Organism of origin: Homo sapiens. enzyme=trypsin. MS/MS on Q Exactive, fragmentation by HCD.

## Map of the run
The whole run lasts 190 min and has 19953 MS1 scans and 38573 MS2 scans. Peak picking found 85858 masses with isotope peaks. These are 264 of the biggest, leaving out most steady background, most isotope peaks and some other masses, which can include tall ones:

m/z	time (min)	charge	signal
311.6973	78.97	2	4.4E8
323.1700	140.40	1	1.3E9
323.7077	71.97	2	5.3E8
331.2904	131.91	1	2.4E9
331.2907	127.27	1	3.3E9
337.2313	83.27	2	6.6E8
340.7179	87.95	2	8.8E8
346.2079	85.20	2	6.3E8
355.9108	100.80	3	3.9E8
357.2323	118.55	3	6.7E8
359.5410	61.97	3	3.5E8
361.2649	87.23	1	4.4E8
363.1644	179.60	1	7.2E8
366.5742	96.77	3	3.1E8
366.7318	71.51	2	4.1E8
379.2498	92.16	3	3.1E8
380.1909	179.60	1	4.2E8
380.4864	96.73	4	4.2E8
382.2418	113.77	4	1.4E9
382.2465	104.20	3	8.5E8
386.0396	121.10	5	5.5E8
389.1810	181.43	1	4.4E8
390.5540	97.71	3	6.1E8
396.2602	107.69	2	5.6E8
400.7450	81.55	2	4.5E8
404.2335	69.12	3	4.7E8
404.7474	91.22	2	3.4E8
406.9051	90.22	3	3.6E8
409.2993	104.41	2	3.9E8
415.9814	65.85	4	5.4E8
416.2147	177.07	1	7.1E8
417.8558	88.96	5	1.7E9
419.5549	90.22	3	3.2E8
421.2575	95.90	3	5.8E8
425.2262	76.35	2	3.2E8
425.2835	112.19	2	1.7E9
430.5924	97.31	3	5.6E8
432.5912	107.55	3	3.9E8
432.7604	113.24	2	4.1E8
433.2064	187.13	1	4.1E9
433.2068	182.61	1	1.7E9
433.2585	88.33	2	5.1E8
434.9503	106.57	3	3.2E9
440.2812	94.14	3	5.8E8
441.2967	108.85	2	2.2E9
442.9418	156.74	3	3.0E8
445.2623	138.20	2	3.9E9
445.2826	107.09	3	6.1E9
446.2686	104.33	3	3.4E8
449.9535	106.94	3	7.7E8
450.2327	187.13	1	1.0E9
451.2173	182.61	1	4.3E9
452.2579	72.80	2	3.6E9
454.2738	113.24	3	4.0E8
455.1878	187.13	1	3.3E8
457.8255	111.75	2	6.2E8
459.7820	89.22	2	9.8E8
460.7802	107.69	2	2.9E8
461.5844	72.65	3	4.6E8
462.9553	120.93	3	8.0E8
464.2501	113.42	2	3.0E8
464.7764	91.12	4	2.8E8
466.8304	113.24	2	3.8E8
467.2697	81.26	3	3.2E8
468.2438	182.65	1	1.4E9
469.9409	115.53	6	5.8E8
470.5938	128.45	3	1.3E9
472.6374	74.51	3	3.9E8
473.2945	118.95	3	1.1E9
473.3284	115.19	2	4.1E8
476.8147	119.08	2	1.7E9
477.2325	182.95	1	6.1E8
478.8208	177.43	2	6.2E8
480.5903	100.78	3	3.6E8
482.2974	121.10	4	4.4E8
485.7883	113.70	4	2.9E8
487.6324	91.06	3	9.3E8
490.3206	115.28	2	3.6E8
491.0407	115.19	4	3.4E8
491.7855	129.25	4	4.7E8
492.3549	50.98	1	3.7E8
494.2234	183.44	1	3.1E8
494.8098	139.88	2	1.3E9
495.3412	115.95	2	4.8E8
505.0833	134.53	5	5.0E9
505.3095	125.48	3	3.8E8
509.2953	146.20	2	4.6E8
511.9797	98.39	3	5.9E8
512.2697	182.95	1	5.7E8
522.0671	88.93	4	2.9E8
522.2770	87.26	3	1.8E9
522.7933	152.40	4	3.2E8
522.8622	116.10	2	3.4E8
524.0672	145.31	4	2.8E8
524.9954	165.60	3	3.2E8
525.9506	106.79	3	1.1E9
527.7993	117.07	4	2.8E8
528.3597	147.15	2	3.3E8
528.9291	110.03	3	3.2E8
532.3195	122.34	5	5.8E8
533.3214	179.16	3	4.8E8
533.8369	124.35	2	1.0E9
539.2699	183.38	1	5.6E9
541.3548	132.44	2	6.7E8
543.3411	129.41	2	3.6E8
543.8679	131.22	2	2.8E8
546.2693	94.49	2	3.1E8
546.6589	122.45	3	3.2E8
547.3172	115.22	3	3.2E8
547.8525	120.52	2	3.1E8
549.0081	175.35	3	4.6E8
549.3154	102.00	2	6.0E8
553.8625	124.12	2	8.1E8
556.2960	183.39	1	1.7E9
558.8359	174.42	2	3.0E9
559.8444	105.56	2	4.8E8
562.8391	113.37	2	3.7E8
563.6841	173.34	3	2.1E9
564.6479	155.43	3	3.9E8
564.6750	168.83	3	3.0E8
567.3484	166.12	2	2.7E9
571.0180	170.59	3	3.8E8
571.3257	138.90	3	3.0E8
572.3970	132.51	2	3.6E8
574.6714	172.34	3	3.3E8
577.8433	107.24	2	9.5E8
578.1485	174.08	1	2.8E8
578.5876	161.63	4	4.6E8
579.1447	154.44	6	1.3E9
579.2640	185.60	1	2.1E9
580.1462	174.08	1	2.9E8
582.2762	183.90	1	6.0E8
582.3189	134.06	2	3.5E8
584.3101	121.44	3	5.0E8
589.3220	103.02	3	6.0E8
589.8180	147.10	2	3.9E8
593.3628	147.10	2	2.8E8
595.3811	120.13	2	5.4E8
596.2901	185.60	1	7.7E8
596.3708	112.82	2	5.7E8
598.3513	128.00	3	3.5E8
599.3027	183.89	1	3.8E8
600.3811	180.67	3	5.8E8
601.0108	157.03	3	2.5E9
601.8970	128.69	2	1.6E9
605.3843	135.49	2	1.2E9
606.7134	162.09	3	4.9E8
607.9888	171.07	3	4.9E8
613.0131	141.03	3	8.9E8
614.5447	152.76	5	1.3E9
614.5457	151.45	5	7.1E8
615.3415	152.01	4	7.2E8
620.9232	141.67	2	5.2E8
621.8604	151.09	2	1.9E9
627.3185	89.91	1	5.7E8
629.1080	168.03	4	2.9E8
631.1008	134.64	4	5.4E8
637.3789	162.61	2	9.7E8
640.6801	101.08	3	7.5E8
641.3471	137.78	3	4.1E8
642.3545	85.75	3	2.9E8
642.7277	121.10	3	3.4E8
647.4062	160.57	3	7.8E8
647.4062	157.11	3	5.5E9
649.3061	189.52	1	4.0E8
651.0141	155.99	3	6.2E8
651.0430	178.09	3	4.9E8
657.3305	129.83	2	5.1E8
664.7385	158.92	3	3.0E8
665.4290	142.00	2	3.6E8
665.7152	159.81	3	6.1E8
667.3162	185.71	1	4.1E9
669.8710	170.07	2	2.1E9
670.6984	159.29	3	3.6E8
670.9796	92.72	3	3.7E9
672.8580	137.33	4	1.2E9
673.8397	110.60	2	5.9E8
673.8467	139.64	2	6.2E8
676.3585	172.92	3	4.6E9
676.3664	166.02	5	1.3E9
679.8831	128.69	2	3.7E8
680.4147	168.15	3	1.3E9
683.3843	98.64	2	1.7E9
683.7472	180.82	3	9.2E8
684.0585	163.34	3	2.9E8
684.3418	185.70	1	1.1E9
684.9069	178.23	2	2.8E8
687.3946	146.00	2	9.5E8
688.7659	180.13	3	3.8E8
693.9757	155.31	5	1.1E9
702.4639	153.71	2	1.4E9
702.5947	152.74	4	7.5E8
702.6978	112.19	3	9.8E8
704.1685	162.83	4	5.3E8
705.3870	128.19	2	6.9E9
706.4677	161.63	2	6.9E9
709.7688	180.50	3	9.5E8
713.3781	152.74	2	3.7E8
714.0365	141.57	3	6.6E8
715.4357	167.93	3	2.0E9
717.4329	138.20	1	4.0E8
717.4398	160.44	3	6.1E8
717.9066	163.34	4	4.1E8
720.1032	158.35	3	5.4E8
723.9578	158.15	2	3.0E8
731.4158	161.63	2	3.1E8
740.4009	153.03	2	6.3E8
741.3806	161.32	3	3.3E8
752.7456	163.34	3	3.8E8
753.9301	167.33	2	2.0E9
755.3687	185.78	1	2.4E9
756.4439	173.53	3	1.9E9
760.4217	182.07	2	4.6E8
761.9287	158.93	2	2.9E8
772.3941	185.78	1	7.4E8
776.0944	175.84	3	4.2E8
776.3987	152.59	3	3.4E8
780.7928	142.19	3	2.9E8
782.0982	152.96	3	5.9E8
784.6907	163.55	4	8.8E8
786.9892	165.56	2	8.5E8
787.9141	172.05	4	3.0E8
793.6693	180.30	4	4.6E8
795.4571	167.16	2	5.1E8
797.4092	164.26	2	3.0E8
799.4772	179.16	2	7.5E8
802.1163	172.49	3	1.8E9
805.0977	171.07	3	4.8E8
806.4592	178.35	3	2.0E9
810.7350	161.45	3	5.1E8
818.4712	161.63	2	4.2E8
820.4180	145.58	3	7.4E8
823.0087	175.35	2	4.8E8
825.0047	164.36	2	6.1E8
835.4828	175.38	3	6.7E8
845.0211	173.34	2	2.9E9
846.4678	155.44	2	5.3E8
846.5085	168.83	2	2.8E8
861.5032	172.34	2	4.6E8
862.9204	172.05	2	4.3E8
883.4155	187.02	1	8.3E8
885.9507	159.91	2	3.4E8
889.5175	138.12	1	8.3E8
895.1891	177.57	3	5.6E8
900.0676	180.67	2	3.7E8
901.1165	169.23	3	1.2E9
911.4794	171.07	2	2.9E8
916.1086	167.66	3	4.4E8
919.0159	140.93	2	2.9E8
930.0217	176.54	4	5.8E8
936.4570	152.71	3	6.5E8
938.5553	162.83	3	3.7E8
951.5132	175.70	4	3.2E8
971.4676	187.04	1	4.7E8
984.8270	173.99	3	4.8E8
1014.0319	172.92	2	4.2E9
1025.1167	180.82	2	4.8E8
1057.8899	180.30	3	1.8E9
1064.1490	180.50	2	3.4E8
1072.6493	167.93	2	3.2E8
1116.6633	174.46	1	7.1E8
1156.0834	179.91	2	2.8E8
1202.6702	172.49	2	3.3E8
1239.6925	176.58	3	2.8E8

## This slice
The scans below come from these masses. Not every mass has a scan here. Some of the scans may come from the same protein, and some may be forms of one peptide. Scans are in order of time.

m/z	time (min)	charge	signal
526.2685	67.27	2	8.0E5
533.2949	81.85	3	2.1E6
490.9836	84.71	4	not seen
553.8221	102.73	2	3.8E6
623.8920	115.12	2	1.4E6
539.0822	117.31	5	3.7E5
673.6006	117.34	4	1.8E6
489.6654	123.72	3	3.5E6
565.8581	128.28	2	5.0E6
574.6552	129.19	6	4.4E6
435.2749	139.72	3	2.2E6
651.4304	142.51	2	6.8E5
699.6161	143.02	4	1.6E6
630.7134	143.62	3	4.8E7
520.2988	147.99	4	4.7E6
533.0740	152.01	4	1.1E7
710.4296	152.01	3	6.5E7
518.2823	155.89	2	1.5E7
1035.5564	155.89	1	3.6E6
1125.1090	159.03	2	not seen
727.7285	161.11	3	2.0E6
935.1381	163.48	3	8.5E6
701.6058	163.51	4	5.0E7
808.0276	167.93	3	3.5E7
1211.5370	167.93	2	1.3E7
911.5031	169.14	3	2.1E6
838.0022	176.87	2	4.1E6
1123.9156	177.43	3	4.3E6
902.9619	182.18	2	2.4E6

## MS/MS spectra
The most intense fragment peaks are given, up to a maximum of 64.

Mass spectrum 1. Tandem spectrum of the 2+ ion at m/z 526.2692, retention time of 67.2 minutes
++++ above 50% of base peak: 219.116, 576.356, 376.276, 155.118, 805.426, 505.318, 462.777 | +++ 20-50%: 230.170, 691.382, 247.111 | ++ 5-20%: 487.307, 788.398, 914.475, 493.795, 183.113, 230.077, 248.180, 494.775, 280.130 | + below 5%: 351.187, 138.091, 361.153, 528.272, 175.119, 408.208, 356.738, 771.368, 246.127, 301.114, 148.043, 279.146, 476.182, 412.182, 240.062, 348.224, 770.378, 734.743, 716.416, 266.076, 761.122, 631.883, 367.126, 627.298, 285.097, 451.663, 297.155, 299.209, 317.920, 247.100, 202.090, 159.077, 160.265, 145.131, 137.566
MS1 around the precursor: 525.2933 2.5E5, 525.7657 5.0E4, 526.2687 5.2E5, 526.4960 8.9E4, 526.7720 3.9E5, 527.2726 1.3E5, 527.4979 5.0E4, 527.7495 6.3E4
Ranking:
  M[Oxidation]VNDAEK[TMT6plex] [99%]
Source protein: Endoplasmic reticulum chaperone BiP (HSPA5, P11021)
Peak annotations: 219.116 a2 | 576.356 y3 | 376.276 y1 | 805.426 y5 | 505.318 y2 | 230.170 cleaved tag | 691.382 y4 | 247.111 b2 | 487.307 y2-H2O | 788.398 y5-NH3 | 183.113 b2-CH4SO | 230.077 ND internal | 361.153 b3 | 301.114 NDA internal | 476.182 b4 | 412.182 b4-CH4SO | 297.155 b3-CH4SO

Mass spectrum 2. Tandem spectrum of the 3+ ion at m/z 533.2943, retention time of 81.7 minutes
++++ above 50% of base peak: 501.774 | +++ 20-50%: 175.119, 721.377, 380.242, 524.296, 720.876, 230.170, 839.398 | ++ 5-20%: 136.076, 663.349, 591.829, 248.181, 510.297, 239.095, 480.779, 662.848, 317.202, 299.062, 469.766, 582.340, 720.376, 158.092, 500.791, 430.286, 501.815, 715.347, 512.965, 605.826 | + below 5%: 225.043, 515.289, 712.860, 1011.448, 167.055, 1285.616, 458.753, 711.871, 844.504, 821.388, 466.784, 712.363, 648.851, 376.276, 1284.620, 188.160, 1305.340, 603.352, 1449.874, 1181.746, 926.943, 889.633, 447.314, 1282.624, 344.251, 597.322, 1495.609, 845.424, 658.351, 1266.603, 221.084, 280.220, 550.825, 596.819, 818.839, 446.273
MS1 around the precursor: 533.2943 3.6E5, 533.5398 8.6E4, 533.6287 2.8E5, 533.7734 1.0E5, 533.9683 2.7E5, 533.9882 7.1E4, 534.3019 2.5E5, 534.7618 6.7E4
Ranking:
  [TMT6plex]-K[TMT6plex]GDSNSYNVR [90%]
Source protein: Ephrin type-A receptor 2 (EPHA2, P29317)
Peak annotations: 175.119 y1 | 380.242 b3++ | 524.296 b6++ | 230.170 cleaved tag | 839.398 y7 | 136.076 imm(Y) | 663.349 b8++ 13C | 480.779 b5++ | 662.848 b8++ | 158.092 y1-NH3 | 605.826 b7++ | 515.289 b6-H2O++ | 1011.448 y9 | 821.388 y7-H2O | 597.322 b7-H2O++ 13C | 596.819 b7-H2O++

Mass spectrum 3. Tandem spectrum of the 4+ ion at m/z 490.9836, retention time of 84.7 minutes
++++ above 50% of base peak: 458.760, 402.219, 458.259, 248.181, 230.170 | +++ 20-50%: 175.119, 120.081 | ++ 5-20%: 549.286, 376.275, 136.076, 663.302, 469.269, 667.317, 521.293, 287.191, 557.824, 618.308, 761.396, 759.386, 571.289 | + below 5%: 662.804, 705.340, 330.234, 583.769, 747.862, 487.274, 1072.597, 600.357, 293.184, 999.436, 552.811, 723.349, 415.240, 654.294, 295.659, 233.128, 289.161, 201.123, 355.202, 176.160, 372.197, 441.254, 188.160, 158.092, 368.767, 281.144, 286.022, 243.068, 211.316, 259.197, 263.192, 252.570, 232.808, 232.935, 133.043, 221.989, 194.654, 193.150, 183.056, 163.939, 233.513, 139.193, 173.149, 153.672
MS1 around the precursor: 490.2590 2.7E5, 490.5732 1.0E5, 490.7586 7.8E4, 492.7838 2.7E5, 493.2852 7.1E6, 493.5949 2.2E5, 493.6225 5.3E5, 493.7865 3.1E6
Ranking:
  [TMT6plex]-GDFSSANNRDNTYNR selected as M+1 [99%]
Source protein: Fibrinogen alpha chain (FGA, P02671)
Peak annotations: 402.219 b2 | 230.170 cleaved tag | 175.119 y1 | 120.081 imm(F) | 549.286 b3 | 136.076 imm(Y) | 663.302 y11++ 13C | 667.317 y5 | 521.293 a3 | 287.191 b1 | 618.308 b4-H2O | 662.804 y11++ | 705.340 b5-H2O | 583.769 y9++ | 723.349 b5 | 654.294 y11-NH3++ | 289.161 y2 | 158.092 y1-NH3 | 259.197 a1

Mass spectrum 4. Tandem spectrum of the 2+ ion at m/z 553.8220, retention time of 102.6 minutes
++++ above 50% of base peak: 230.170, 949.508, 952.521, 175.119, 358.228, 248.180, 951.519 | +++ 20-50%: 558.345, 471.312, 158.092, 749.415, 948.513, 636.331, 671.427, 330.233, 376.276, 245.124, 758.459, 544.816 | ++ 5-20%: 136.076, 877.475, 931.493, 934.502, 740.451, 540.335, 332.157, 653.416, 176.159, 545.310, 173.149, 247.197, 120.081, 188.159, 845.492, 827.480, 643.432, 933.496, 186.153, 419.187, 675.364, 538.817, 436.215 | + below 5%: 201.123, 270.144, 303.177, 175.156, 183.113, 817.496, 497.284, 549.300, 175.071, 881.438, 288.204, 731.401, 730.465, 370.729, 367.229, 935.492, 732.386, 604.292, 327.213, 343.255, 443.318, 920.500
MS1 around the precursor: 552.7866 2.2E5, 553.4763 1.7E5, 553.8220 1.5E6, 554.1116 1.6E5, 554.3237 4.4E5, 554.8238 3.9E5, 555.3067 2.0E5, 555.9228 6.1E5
Ranking:
  [TMT6plex]-QLSLSSSR [99%]
Source protein: LIM domain-containing protein 1 (LIMD1, Q9UGP4)
Peak annotations: 230.170 cleaved tag | 175.119 y1 | 358.228 b1 | 558.345 b3 | 471.312 b2 | 158.092 y1-NH3 | 749.415 y7 | 636.331 y6 | 671.427 b4 | 330.233 a1 | 245.124 y2-NH3 | 758.459 b5 | 544.816 prec-H2O++ | 740.451 b5-H2O | 540.335 b3-H2O | 332.157 y3-NH3 | 653.416 b4-H2O | 545.310 prec-NH3++ | 845.492 b6 | 827.480 b6-H2O | 643.432 a4 | 419.187 y4-NH3 | 436.215 y4 | 201.123 LS internal | 183.113 LS-H2O internal | 817.496 a6 | 549.300 y5 | 175.071 SS internal | 731.401 y7-H2O | 730.465 a5 | 732.386 y7-NH3 | 443.318 a2

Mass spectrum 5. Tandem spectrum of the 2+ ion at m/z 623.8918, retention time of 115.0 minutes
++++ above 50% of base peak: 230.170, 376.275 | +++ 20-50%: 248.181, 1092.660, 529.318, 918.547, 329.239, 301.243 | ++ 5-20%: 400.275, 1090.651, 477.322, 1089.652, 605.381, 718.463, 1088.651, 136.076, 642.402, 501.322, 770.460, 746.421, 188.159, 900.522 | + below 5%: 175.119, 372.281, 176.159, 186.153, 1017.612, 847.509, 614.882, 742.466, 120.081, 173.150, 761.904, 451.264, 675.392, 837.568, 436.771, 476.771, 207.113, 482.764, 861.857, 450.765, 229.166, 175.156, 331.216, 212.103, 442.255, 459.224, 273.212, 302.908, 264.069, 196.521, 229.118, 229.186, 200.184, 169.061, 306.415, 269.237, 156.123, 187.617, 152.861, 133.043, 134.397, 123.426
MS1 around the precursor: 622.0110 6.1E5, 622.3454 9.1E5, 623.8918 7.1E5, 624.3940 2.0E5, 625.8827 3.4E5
Ranking:
  [TMT6plex]-VAELQTK[TMT6plex] [85%]
  [TMT6plex]-VAEIQTK[TMT6plex] [15%]
Source protein: Pericentrin (PCNT, O95613) (or a close relative)
Peak annotations under the best match: 230.170 cleaved tag | 376.275 y1 | 529.318 b3 | 918.547 y6 | 329.239 b1 | 301.243 a1 | 400.275 b2 | 477.322 y2 | 605.381 y3 | 718.463 y4 | 642.402 b4 | 501.322 a3 | 770.460 b5 | 372.281 a2 | 847.509 y5 | 614.882 prec-H2O++ | 742.466 a5 | 451.264 y6-NH3++

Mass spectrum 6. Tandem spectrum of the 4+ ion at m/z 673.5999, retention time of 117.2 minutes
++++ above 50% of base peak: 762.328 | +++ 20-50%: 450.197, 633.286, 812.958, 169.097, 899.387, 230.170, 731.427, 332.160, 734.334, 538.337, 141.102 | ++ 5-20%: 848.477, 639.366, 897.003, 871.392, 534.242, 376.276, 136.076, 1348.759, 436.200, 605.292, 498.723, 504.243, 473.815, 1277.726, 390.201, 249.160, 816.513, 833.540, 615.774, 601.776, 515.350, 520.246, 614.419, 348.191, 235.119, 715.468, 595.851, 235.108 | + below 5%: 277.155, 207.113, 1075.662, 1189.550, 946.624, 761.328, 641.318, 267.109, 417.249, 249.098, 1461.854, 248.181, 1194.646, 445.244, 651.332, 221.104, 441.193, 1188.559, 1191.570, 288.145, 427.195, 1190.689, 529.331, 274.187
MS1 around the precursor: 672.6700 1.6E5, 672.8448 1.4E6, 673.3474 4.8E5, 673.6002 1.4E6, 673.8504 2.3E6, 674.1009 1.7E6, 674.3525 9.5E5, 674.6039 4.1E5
Ranking:
  [TMT6plex]-C[Carbamidomethyl]NEEHPAYLASDEITTVRK[TMT6plex] [99%]
Source protein: Dynamin-like GTPase OPA1, mitochondrial (OPA1, O60313)
Peak annotations: 762.328 b4 | 450.197 b5++ | 633.286 b3 | 812.958 y12++ | 169.097 PA internal | 899.387 b5 | 230.170 cleaved tag | 731.427 y11++ | 332.160 PAY internal | 734.334 a4 | 538.337 y7++ | 141.102 PA-CO internal | 848.477 y13++ | 639.366 y9++ | 897.003 y14++ | 871.392 a5 | 534.242 b7++ | 376.276 y1 | 136.076 imm(Y) | 1348.759 y10 | 605.292 a3 | 498.723 b6++ | 504.243 b2 | 473.815 y6++ | 1277.726 y9 | 390.201 b1 | 249.160 YL-CO internal | 816.513 y5-NH3 | 833.540 y5 | 615.774 b8++ | 515.350 y2-NH3 | 614.419 y3-NH3 | 348.191 AYL internal | 235.119 HP internal | 715.468 y4-NH3 | 595.851 y8++ | 235.108 AY internal | 277.155 YL internal | 207.113 AY-CO internal | 1075.662 y7 | 946.624 y6 | 267.109 EH internal | 249.098 EH-H2O internal | 1461.854 y11 | 445.244 PAYL internal | 441.193 b5-H2O++ | 1190.689 y8 | 529.331 y7-H2O++

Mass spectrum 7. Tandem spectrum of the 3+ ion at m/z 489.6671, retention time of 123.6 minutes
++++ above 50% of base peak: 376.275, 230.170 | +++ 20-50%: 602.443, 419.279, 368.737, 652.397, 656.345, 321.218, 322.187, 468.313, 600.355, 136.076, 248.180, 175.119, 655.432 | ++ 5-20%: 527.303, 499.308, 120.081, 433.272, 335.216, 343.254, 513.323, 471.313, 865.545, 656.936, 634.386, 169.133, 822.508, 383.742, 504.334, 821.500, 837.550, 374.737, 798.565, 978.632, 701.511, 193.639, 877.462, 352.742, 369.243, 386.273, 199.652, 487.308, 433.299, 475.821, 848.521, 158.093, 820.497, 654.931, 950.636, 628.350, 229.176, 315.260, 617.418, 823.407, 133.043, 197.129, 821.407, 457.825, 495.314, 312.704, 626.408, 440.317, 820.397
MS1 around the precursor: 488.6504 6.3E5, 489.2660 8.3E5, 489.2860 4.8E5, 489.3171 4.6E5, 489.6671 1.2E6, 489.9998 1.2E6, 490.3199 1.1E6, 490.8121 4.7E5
Ranking:
  [TMT6plex]-RVPSPVLIK[TMT6plex] [99%]
Source protein: RRP12-like protein (RRP12, Q5JTH9)
Peak annotations: 376.275 y1 | 230.170 cleaved tag | 602.443 y3 | 652.397 b4-NH3 | 468.313 b2-NH3 | 433.272 b6++ | 335.216 b4++ | 865.545 b6 | 383.742 b5++ | 837.550 a6 | 374.737 b5-H2O++ | 798.565 y5 | 978.632 b7 | 701.511 y4 | 193.639 b1++ | 386.273 b1 | 848.521 b6-NH3 | 950.636 a7

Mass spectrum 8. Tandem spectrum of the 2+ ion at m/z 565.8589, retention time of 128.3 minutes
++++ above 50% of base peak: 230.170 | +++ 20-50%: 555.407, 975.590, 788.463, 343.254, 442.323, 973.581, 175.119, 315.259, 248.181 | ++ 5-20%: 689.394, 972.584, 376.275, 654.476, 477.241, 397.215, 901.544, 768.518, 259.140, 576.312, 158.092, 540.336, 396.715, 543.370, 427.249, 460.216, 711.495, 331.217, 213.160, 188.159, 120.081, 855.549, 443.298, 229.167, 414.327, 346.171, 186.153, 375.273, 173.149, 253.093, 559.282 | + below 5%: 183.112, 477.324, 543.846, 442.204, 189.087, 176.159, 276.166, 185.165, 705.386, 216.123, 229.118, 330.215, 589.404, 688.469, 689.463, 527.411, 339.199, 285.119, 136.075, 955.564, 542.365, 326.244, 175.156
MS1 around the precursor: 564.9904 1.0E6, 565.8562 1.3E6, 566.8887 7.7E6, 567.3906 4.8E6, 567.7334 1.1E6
Ranking:
  [TMT6plex]-IVLVGGSTR [50%]
  [TMT6plex]-LVLVGGSTR [50%]
Source protein: Endoplasmic reticulum chaperone BiP (HSPA5, P11021) (or a close relative)
Peak annotations under the best match: 230.170 cleaved tag | 555.407 b3 | 788.463 y8 | 343.254 b1 | 442.323 b2 | 175.119 y1 | 315.259 a1 | 689.394 y7 | 654.476 b4 | 477.241 y5 | 768.518 b6 | 259.140 y2-NH3 | 576.312 y6 | 158.092 y1-NH3 | 460.216 y5-NH3 | 711.495 b5 | 213.160 VL internal | 855.549 b7 | 414.327 a2 | 346.171 y3-NH3 | 559.282 y6-NH3 | 189.087 ST internal | 276.166 y2 | 185.165 VL-CO internal | 527.411 a3

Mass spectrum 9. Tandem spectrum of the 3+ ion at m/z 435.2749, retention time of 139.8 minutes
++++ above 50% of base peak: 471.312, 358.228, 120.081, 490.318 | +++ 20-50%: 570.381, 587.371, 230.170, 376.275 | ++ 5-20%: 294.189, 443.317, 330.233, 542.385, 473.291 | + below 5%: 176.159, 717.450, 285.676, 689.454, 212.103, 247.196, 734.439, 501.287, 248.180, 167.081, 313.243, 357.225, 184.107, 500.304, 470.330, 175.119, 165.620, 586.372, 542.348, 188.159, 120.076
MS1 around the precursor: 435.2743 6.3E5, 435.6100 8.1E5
Ranking:
  [TMT6plex]-QLVFPNK[TMT6plex] [99%]
Source protein: Gasdermin-B (GSDMB, Q8TAX9)
Peak annotations: 471.312 b2 | 358.228 b1 | 120.081 imm(F) | 490.318 y2 | 570.381 b3 | 587.371 y3 | 230.170 cleaved tag | 376.275 y1 | 294.189 y3++ | 443.317 a2 | 330.233 a1 | 542.385 a3 | 473.291 y2-NH3 | 717.450 b4 | 285.676 y3-NH3++ | 689.454 a4 | 212.103 PN internal | 734.439 y4 | 184.107 PN-CO internal

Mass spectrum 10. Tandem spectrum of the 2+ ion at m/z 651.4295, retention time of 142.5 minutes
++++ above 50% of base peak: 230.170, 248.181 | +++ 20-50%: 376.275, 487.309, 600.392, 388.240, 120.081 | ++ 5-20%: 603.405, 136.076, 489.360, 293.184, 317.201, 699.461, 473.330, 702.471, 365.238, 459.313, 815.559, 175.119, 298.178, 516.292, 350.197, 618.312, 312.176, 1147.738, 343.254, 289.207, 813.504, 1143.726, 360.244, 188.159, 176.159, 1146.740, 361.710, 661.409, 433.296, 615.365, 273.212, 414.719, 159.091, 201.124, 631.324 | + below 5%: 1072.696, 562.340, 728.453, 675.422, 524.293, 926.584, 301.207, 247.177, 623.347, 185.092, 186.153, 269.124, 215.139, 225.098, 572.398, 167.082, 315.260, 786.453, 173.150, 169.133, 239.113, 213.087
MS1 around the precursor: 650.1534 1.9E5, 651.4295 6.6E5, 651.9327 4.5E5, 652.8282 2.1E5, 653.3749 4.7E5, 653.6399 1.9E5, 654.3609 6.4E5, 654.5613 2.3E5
Ranking:
  [TMT6plex]-SAVLVNLK[TMT6plex] [99%]
Source protein: Roundabout homolog 2 (ROBO2, Q9HCK4)
Peak annotations: 230.170 cleaved tag | 376.275 y1 | 487.309 b3 | 600.392 b4 | 388.240 b2 | 603.405 y3 | 489.360 y2 | 317.201 b1 | 699.461 b5 | 702.471 y4 | 459.313 a3 | 815.559 y5 | 289.207 a1 | 813.504 b6 | 360.244 a2 | 926.584 b7 | 572.398 a4

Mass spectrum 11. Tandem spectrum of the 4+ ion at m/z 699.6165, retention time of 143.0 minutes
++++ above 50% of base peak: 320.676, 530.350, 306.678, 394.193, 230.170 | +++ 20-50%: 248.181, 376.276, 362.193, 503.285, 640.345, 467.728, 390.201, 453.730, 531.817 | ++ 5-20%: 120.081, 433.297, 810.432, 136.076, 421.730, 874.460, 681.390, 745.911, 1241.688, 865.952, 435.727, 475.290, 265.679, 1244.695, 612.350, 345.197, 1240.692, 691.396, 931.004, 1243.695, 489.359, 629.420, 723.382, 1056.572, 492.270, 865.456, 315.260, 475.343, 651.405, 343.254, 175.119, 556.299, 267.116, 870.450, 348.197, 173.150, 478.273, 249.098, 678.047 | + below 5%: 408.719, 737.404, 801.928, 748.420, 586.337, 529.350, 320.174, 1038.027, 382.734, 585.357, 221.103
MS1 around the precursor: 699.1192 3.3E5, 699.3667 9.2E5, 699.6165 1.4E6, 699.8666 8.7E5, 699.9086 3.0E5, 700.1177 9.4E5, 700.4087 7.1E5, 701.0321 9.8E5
Ranking:
  [TMT6plex]-C[Carbamidomethyl]LHM[Oxidation]FLQEEAIDRNYVPGK[TMT6plex] selected as M+1 [99%]
Source protein: Sorting nexin-12 (SNX12, Q9UMY4)
Peak annotations: 320.676 b3++ | 530.350 y3 | 394.193 b4++ | 230.170 cleaved tag | 376.276 y1 | 503.285 b2 | 640.345 b3 | 467.728 b5++ | 390.201 b1 | 531.817 y7++ | 120.081 imm(F) | 433.297 y2 | 810.432 y12++ | 136.076 imm(Y) | 874.460 y13++ | 681.390 y10++ | 745.911 y11++ | 865.952 y13-NH3++ | 475.290 a2 | 265.679 y3++ | 612.350 a3 | 931.004 y14++ | 629.420 y4 | 723.382 b4-CH4SO | 865.456 y13-H2O++ | 870.450 b5-CH4SO | 737.404 y11-NH3++

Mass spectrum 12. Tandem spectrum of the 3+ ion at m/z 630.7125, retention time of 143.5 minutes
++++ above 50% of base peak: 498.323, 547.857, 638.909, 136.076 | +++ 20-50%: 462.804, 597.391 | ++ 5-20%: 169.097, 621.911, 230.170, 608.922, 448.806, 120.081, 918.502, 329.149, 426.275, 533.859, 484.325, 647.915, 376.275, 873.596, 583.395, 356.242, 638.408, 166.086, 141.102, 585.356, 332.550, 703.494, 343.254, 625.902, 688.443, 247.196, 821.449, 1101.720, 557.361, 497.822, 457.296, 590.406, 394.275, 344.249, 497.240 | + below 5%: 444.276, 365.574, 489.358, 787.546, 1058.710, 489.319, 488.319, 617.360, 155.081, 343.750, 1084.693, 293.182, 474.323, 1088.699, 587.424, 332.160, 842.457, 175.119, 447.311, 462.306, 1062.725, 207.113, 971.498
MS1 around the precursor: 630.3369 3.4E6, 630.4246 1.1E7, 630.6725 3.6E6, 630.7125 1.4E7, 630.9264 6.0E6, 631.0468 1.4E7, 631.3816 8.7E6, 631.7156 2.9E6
Ranking:
  [TMT6plex]-K[TMT6plex]VTHAVVTVPAYF [99%]
Source protein: Endoplasmic reticulum chaperone BiP (HSPA5, P11021)
Peak annotations: 498.323 b5++ | 547.857 b6++ | 638.909 b8-H2O++ | 136.076 imm(Y) | 462.804 b4++ | 597.391 b7++ | 169.097 PA internal | 230.170 cleaved tag | 120.081 imm(F) | 329.149 y2 | 647.915 b8++ | 166.086 y1 | 141.102 PA-CO internal | 688.443 b9-H2O++ | 394.275 b3++ | 497.240 y4 | 787.546 b3 | 489.319 b5-H2O++ | 343.750 b2++ | 587.424 b1 | 332.160 PAY internal

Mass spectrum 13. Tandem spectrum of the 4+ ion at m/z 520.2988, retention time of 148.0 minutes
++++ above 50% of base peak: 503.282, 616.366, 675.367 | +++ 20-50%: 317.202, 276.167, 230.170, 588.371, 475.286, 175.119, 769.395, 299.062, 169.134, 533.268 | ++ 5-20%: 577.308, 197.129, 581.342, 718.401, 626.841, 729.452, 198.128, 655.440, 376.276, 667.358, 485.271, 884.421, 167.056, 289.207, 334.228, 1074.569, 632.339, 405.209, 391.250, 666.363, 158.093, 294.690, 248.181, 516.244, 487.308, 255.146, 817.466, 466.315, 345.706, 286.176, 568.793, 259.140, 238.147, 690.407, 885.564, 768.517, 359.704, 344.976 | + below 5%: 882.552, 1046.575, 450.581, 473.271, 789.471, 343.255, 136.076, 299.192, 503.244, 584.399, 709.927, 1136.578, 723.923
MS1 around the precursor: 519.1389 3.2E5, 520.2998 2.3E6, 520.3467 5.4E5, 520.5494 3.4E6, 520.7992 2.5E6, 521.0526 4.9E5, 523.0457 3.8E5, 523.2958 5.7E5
Ranking:
  [TMT6plex]-SWLLPVIRDHVQETR [99%]
Source protein: RRP12-like protein (RRP12, Q5JTH9)
Peak annotations: 503.282 b2 | 616.366 b3 | 675.367 y11++ | 317.202 b1 | 276.167 y2 | 230.170 cleaved tag | 588.371 a3 | 475.286 a2 | 175.119 y1 | 769.395 y6 | 169.134 PV-CO internal | 533.268 y4 | 577.308 y9++ | 197.129 PV internal | 581.342 PVIRD internal | 718.401 PVIRDH internal | 626.841 y10++ | 729.452 b4 | 485.271 b2-H2O | 884.421 y7 | 289.207 a1 | 632.339 y5 | 405.209 y3 | 666.363 y11-H2O++ | 158.093 y1-NH3 | 516.244 y4-NH3 | 466.315 PVIR internal | 568.793 y9-NH3++ | 259.140 y2-NH3 | 450.581 y11+++ | 1136.578 y9-NH3 | 723.923 b10++

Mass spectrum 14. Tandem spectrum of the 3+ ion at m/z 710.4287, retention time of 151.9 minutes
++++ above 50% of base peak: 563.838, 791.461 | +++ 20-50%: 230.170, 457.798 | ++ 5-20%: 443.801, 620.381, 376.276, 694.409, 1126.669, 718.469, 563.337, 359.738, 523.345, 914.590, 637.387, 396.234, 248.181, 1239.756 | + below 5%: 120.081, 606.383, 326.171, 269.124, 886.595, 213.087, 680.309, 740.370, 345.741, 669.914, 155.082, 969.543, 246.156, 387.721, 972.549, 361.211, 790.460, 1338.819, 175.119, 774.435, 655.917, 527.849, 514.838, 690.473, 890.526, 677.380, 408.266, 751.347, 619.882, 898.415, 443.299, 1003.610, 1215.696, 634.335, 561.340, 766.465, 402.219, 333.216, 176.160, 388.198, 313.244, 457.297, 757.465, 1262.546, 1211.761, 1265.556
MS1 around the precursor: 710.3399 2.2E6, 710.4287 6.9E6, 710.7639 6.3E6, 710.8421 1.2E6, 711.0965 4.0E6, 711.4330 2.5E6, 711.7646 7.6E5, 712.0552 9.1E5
Ranking:
  [TMT6plex]-MK[TMT6plex]PVPDLVPGNFK[TMT6plex] [99%]
Source protein: Fibrinogen alpha chain (FGA, P02671)
Peak annotations: 563.838 b6++ | 791.461 y5 | 230.170 cleaved tag | 457.798 b4++ | 620.381 b7++ | 376.276 y1 | 694.409 y4 | 1126.669 b6 | 718.469 b2 | 359.738 b2++ | 523.345 y2 | 914.590 b4 | 637.387 y3 | 396.234 y5++ | 1239.756 b7 | 120.081 imm(F) | 326.171 PDL internal | 269.124 PGN internal | 886.595 a4 | 213.087 PD internal | 669.914 b8++ | 155.082 PG internal | 387.721 y5-NH3++ | 361.211 b1 | 1338.819 b8 | 774.435 y5-NH3 | 690.473 a2 | 890.526 y6 | 677.380 y4-NH3 | 408.266 b3++ | 1003.610 y7 | 1215.696 y9 | 333.216 a1 | 1211.761 a7
Looks chimeric with: [TMT6plex]-GDYDAFFEAR [z=2] - 175.119 y1 | 246.156 y2 | 402.219 b2 | 680.309 b4 | 740.370 y6 | 751.347 b5 | 898.415 b6

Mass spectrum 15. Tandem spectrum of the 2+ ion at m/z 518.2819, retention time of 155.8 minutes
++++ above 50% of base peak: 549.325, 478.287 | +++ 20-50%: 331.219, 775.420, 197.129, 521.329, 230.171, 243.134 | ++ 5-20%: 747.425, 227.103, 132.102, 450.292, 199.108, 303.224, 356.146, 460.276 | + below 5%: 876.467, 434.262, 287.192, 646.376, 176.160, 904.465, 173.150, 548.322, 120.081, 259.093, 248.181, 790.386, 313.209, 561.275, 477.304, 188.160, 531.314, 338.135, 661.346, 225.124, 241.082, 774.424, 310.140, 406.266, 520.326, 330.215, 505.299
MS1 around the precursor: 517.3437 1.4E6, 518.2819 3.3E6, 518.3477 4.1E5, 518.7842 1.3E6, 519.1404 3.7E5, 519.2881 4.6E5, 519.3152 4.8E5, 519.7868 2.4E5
Ranking:
  [TMT6plex]-TFAPEEI [99%]
Source protein: Endoplasmic reticulum chaperone BiP (HSPA5, P11021)
Peak annotations: 549.325 b3 | 478.287 b2 | 331.219 b1 | 775.420 b5 | 521.329 a3 | 230.171 cleaved tag | 243.134 y2-H2O | 747.425 a5 | 227.103 PE internal | 132.102 y1 | 450.292 a2 | 199.108 PE-CO internal | 303.224 a1 | 356.146 PEE internal | 460.276 b2-H2O | 876.467 a6 | 646.376 b4 | 904.465 b6 | 120.081 imm(F) | 259.093 EE internal | 531.314 b3-H2O | 338.135 PEE-H2O internal | 241.082 EE-H2O internal

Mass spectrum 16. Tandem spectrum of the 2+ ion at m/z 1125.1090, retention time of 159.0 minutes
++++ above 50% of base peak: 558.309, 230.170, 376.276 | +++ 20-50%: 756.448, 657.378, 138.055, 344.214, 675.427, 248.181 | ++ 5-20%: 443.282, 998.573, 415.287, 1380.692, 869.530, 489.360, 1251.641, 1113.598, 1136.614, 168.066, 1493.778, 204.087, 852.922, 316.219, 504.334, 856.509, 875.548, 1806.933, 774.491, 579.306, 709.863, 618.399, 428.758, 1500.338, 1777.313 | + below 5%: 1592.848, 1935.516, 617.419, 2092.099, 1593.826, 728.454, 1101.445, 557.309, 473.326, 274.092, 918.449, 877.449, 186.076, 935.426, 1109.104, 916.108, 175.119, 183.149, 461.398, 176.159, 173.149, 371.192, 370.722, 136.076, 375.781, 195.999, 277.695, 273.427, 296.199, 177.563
Ranking:
  [TMT6plex]-NVDVVLEDTC[Carbamidomethyl]TVGEIK[TMT6plex] [99%]
Source protein: FAS-associated factor 1 (FAF1, Q9UNN5)
Peak annotations: 558.309 b3 | 230.170 cleaved tag | 376.276 y1 | 756.448 b5 | 657.378 b4 | 344.214 b1 | 675.427 y4 | 443.282 b2 | 998.573 b7 | 415.287 a2 | 1380.692 y10 | 869.530 b6 | 489.360 y2 | 1251.641 y9 | 1113.598 b8 | 1136.614 y8 | 1493.778 y11 | 316.219 a1 | 875.548 y6 | 1806.933 y14 | 774.491 y5 | 618.399 y3 | 1592.848 y12 | 728.454 a5

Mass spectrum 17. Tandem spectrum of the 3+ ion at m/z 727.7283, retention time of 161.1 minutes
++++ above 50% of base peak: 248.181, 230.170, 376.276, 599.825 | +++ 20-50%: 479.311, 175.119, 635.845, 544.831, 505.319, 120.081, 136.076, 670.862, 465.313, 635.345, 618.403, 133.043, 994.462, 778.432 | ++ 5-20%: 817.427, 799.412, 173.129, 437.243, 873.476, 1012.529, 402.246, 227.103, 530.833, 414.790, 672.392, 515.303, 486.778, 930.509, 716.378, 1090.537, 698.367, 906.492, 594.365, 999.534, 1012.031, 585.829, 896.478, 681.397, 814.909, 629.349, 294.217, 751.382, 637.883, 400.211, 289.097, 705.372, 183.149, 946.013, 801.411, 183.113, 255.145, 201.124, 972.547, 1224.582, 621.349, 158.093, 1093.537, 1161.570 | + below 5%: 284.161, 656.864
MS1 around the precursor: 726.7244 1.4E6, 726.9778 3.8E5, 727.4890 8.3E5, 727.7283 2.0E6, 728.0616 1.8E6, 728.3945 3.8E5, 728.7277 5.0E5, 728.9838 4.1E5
Ranking:
  [TMT6plex]-K[TMT6plex]LQEMVSSIQASMDR [99%]
Source protein: Deubiquitinating protein VCPIP1 (VCPIP1, Q96JH7)
Peak annotations: 230.170 cleaved tag | 479.311 b4++ | 175.119 y1 | 544.831 b5++ | 994.462 y9 | 414.790 b3++ | 672.392 b8-H2O++ | 594.365 b6++ | 681.397 b8++ | 294.217 b1++ | 637.883 b7++ | 1224.582 y11 | 158.093 y1-NH3 | 1093.537 y10

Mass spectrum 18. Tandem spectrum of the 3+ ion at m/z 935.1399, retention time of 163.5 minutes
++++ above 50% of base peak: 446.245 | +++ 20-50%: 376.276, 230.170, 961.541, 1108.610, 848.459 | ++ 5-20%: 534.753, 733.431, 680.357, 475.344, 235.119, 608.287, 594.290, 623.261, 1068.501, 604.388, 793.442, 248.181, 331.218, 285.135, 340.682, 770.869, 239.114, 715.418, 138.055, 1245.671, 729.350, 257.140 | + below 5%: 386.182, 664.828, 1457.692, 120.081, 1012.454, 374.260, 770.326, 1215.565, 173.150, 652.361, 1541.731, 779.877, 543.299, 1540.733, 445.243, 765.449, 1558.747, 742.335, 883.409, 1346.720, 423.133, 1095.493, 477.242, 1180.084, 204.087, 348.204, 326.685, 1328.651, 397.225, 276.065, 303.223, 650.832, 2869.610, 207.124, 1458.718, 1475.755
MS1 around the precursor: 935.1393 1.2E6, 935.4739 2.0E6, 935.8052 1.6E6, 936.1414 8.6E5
Ranking:
  [TMT6plex]-TDPHLC[Carbamidomethyl]DFLETHFLDEEVK[TMT6plex] [99%]
Source protein: Ferritin light chain (FTL, P02792)
Peak annotations: 446.245 b2 | 376.276 y1 | 230.170 cleaved tag | 961.541 y6 | 1108.610 y7 | 848.459 y5 | 534.753 b7++ | 733.431 y4 | 680.357 b4 | 475.344 y2 | 235.119 PH internal | 608.287 b8++ | 623.261 PHLC[Carbamidomethyl]D internal | 1068.501 b7 | 604.388 y3 | 793.442 b5 | 331.218 b1 | 285.135 HF internal | 340.682 b4++ | 770.869 b11-H2O++ | 239.114 TH internal | 715.418 y4-H2O | 1245.671 y8 | 729.350 b10++ | 257.140 HF-CO internal | 386.182 THF internal | 664.828 b9++ | 1457.692 b10 | 120.081 imm(F) | 770.326 PHLC[Carbamidomethyl]DF internal | 1215.565 b8 | 652.361 a4 | 1541.731 b11-H2O 13C | 779.877 b11++ | 543.299 b3 | 1540.733 b11-H2O | 765.449 a5 | 1558.747 b11 | 1346.720 y9 | 423.133 C[Carbamidomethyl]DF internal | 477.242 b6++ | 348.204 PHL internal | 1328.651 b9 | 397.225 b5++ | 276.065 C[Carbamidomethyl]D internal | 303.223 a1 | 207.124 PH-CO internal | 1475.755 y10

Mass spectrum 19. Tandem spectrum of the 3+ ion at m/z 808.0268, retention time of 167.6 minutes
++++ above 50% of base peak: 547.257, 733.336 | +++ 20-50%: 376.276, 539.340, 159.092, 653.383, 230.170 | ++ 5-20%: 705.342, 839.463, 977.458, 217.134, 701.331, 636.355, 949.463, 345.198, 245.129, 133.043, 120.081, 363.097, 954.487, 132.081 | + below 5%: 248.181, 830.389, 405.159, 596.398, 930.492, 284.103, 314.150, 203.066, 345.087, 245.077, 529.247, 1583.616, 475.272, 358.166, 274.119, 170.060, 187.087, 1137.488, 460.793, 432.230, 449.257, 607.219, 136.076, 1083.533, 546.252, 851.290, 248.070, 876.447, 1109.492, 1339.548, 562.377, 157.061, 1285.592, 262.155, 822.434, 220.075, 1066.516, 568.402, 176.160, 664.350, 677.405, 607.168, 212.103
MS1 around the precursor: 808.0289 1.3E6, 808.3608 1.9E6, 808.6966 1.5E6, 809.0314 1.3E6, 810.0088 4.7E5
Ranking:
  [TMT6plex]-DSDWPFC[Carbamidomethyl]SDEDWNYK[TMT6plex] [99%]
Source protein: Fibrinogen alpha chain (FGA, P02671)
Peak annotations: 547.257 b3 | 733.336 b4 | 376.276 y1 | 539.340 y2 | 159.092 imm(W) | 653.383 y3 | 230.170 cleaved tag | 705.342 a4 | 839.463 y4 | 977.458 b6 | 217.134 PF-CO internal | 636.355 y3-NH3 | 949.463 a6 | 345.198 b1 | 245.129 PF internal | 133.043 imm(C(cam)) | 120.081 imm(F) | 363.097 C[Carbamidomethyl]SD internal | 954.487 y5 | 830.389 b5 | 405.159 PFC[Carbamidomethyl] internal | 203.066 SD internal | 345.087 C[Carbamidomethyl]SD-H2O internal | 245.077 DE internal | 529.247 b3-H2O | 1583.616 b11 | 1137.488 b7 | 432.230 b2 | 607.219 PFC[Carbamidomethyl]SD internal | 136.076 imm(Y) | 1083.533 y6 | 248.070 C[Carbamidomethyl]S internal | 1109.492 a7 | 1339.548 b9 | 1285.592 y8 | 822.434 y4-NH3 | 220.075 C[Carbamidomethyl]S-CO internal

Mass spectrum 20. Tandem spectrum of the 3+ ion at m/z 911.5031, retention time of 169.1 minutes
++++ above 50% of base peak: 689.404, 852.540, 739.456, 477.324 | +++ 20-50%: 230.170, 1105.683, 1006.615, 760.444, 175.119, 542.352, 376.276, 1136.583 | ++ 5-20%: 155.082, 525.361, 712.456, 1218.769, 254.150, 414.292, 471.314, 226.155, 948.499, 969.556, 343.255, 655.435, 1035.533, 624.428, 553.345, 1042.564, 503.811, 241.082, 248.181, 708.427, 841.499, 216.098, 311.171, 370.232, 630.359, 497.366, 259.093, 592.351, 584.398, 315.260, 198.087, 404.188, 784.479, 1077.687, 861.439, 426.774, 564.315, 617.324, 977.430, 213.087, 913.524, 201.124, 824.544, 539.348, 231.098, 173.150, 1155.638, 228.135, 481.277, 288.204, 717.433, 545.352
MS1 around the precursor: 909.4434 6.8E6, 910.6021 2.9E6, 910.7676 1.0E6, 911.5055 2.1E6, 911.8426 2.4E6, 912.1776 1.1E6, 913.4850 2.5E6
Ranking:
  [TMT6plex]-M[Oxidation]VLVDLPGVINTVTSGMAPDTK[TMT6plex] [90%]
Source protein: Dynamin-like GTPase OPA1, mitochondrial (OPA1, O60313)
Peak annotations: 689.404 y4 | 852.540 b6-CH4SO | 739.456 b5-CH4SO | 477.324 y2 | 230.170 cleaved tag | 1105.683 b9-CH4SO | 1006.615 b8-CH4SO | 760.444 y5 | 376.276 y1 | 1136.583 y9 | 525.361 b3-CH4SO | 1218.769 b10-CH4SO | 254.150 PGV internal | 948.499 y7 | 1035.533 y8 | 624.428 b4-CH4SO | 592.351 y3 | 481.277 PGVIN internal

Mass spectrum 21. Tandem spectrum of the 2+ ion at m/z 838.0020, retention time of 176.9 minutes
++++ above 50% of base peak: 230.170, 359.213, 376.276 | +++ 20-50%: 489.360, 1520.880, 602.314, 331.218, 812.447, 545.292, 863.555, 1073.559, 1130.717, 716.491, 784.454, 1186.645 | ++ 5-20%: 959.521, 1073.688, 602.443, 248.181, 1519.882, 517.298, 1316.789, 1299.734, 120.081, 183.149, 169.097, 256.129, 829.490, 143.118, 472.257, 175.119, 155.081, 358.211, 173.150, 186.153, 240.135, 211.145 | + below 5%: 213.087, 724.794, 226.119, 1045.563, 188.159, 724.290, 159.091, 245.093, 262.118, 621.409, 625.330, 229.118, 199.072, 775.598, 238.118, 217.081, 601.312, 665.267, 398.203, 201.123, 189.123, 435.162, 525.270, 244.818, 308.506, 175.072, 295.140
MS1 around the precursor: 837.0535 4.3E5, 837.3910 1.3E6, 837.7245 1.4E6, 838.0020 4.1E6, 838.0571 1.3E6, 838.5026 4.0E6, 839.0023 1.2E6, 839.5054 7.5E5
Ranking:
  [TMT6plex]-EWGPIFNILK[TMT6plex] [99%]
Source protein: LINE-1 retrotransposable element ORF1 protein (L1RE1, Q9UN81)
Peak annotations: 230.170 cleaved tag | 359.213 b1 | 376.276 y1 | 489.360 y2 | 602.314 b3 | 331.218 a1 | 812.447 b5 | 545.292 b2 | 863.555 y5 | 1073.559 b7 | 1130.717 y8 | 716.491 y4 | 784.454 a5 | 1186.645 b8 | 959.521 b6 | 1073.688 y7 | 602.443 y3 | 517.298 a2 | 1316.789 y9 | 1299.734 b9 | 120.081 imm(F) | 183.149 PI-CO internal | 829.490 prec-NH3++ | 472.257 PIFN internal | 155.081 GP internal | 358.211 PIF internal | 211.145 PI internal | 1045.563 a7 | 159.091 imm(W) | 262.118 FN internal

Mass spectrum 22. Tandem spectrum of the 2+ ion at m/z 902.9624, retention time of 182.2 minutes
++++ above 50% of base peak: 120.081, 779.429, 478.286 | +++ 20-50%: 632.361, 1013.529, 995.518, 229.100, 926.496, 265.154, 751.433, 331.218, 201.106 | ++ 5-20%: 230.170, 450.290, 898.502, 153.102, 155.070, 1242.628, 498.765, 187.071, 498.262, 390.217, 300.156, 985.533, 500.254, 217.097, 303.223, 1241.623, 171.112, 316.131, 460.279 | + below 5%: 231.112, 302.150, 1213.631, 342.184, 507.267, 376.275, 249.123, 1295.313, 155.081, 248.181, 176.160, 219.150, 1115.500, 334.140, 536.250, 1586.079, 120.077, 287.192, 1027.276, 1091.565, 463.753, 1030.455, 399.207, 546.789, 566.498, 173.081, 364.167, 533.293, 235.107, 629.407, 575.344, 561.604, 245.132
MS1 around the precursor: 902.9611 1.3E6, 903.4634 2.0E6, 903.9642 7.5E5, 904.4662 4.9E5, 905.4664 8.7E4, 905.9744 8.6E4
Ranking:
  [TMT6plex]-TFPGFFSPMLGEFV [99%]
Source protein: Fibrinogen alpha chain (FGA, P02671)
Peak annotations: 120.081 imm(F) | 779.429 b5 | 478.286 b2 | 632.361 b4 | 1013.529 b7 | 995.518 b7-H2O | 229.100 PM internal | 926.496 b6 | 265.154 y2 | 751.433 a5 | 331.218 b1 | 201.106 PM-CO internal | 230.170 cleaved tag | 450.290 a2 | 898.502 a6 | 1242.628 b9 13C | 187.071 GE internal | 300.156 LGE internal | 985.533 a7 | 217.097 FS-H2O internal | 303.223 a1 | 1241.623 b9 | 171.112 LG internal | 316.131 SPM internal | 460.279 b2-H2O | 302.150 FPG internal | 1213.631 a9 | 342.184 PML internal | 155.081 PG internal | 334.140 GEF internal | 536.250 PGFFS internal | 399.207 PMLG internal | 235.107 FS internal | 575.344 b3 | 245.132 ML internal

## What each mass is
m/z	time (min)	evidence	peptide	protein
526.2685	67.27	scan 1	M[Oxidation]VNDAEK[TMT6plex]	HSPA5
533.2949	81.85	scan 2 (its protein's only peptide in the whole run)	[TMT6plex]-K[TMT6plex]GDSNSYNVR	EPHA2 (rests on one peptide)
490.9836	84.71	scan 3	[TMT6plex]-GDFSSANNRDNTYNR selected as M+1	FGA
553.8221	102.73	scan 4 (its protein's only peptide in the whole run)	[TMT6plex]-QLSLSSSR	LIMD1 (rests on one peptide)
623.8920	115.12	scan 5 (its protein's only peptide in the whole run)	[TMT6plex]-VAELQTK[TMT6plex]	PCNT (or a close relative) (rests on one peptide)
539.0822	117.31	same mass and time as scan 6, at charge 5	[TMT6plex]-C[Carbamidomethyl]NEEHPAYLASDEITTVRK[TMT6plex]	OPA1
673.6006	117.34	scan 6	[TMT6plex]-C[Carbamidomethyl]NEEHPAYLASDEITTVRK[TMT6plex]	OPA1
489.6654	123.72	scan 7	[TMT6plex]-RVPSPVLIK[TMT6plex]	RRP12
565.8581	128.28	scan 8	[TMT6plex]-IVLVGGSTR (I or L uncertain)	HSPA5 (or a close relative)
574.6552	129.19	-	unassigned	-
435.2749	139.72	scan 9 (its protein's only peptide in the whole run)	[TMT6plex]-QLVFPNK[TMT6plex]	GSDMB (rests on one peptide)
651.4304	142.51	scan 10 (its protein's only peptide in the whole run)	[TMT6plex]-SAVLVNLK[TMT6plex]	ROBO2 (rests on one peptide)
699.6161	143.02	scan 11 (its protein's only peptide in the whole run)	[TMT6plex]-C[Carbamidomethyl]LHM[Oxidation]FLQEEAIDRNYVPGK[TMT6plex] selected as M+1	SNX12 (rests on one peptide)
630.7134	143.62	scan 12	[TMT6plex]-K[TMT6plex]VTHAVVTVPAYF	HSPA5
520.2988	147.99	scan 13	[TMT6plex]-SWLLPVIRDHVQETR	RRP12
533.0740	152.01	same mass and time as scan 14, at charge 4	[TMT6plex]-MK[TMT6plex]PVPDLVPGNFK[TMT6plex]	FGA
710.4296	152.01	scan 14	[TMT6plex]-MK[TMT6plex]PVPDLVPGNFK[TMT6plex]	FGA
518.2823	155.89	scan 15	[TMT6plex]-TFAPEEI	HSPA5
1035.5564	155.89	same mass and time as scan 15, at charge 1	[TMT6plex]-TFAPEEI	HSPA5
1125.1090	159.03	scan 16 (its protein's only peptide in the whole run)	[TMT6plex]-NVDVVLEDTC[Carbamidomethyl]TVGEIK[TMT6plex]	FAF1 (rests on one peptide)
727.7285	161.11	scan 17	[TMT6plex]-K[TMT6plex]LQEMVSSIQASMDR	VCPIP1
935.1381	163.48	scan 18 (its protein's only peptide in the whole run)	[TMT6plex]-TDPHLC[Carbamidomethyl]DFLETHFLDEEVK[TMT6plex]	FTL (rests on one peptide)
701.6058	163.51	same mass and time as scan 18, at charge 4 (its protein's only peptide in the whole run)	[TMT6plex]-TDPHLC[Carbamidomethyl]DFLETHFLDEEVK[TMT6plex]	FTL (rests on one peptide)
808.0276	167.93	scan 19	[TMT6plex]-DSDWPFC[Carbamidomethyl]SDEDWNYK[TMT6plex]	FGA
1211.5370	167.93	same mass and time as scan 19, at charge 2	[TMT6plex]-DSDWPFC[Carbamidomethyl]SDEDWNYK[TMT6plex]	FGA
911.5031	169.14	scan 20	[TMT6plex]-M[Oxidation]VLVDLPGVINTVTSGMAPDTK[TMT6plex]	OPA1
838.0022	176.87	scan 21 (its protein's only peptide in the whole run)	[TMT6plex]-EWGPIFNILK[TMT6plex]	L1RE1 (rests on one peptide)
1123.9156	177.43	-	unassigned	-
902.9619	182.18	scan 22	[TMT6plex]-TFPGFFSPMLGEFV	FGA

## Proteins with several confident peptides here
- Scans 1, 8, 12 and 15: 4 peptides of Endoplasmic reticulum chaperone BiP (HSPA5, P11021). These scans cover residues 139-145, 164-176, 359-367 and 541-547 of its 654 residues. 1 of the peptides could also come from a close relative.
- Scans 3, 14, 19 and 22: 4 peptides of Fibrinogen alpha chain (FGA, P02671). These scans cover residues 49-63, 115-129, 226-238 and 528-541 of its 866 residues.
- Scans 6 and 20: 2 peptides of Dynamin-like GTPase OPA1, mitochondrial (OPA1, O60313). These scans cover residues 394-415 and 801-819 of its 960 residues.
- Scans 7 and 13: 2 peptides of RRP12-like protein (RRP12, Q5JTH9). These scans cover residues 177-185 and 567-581 of its 1297 residues.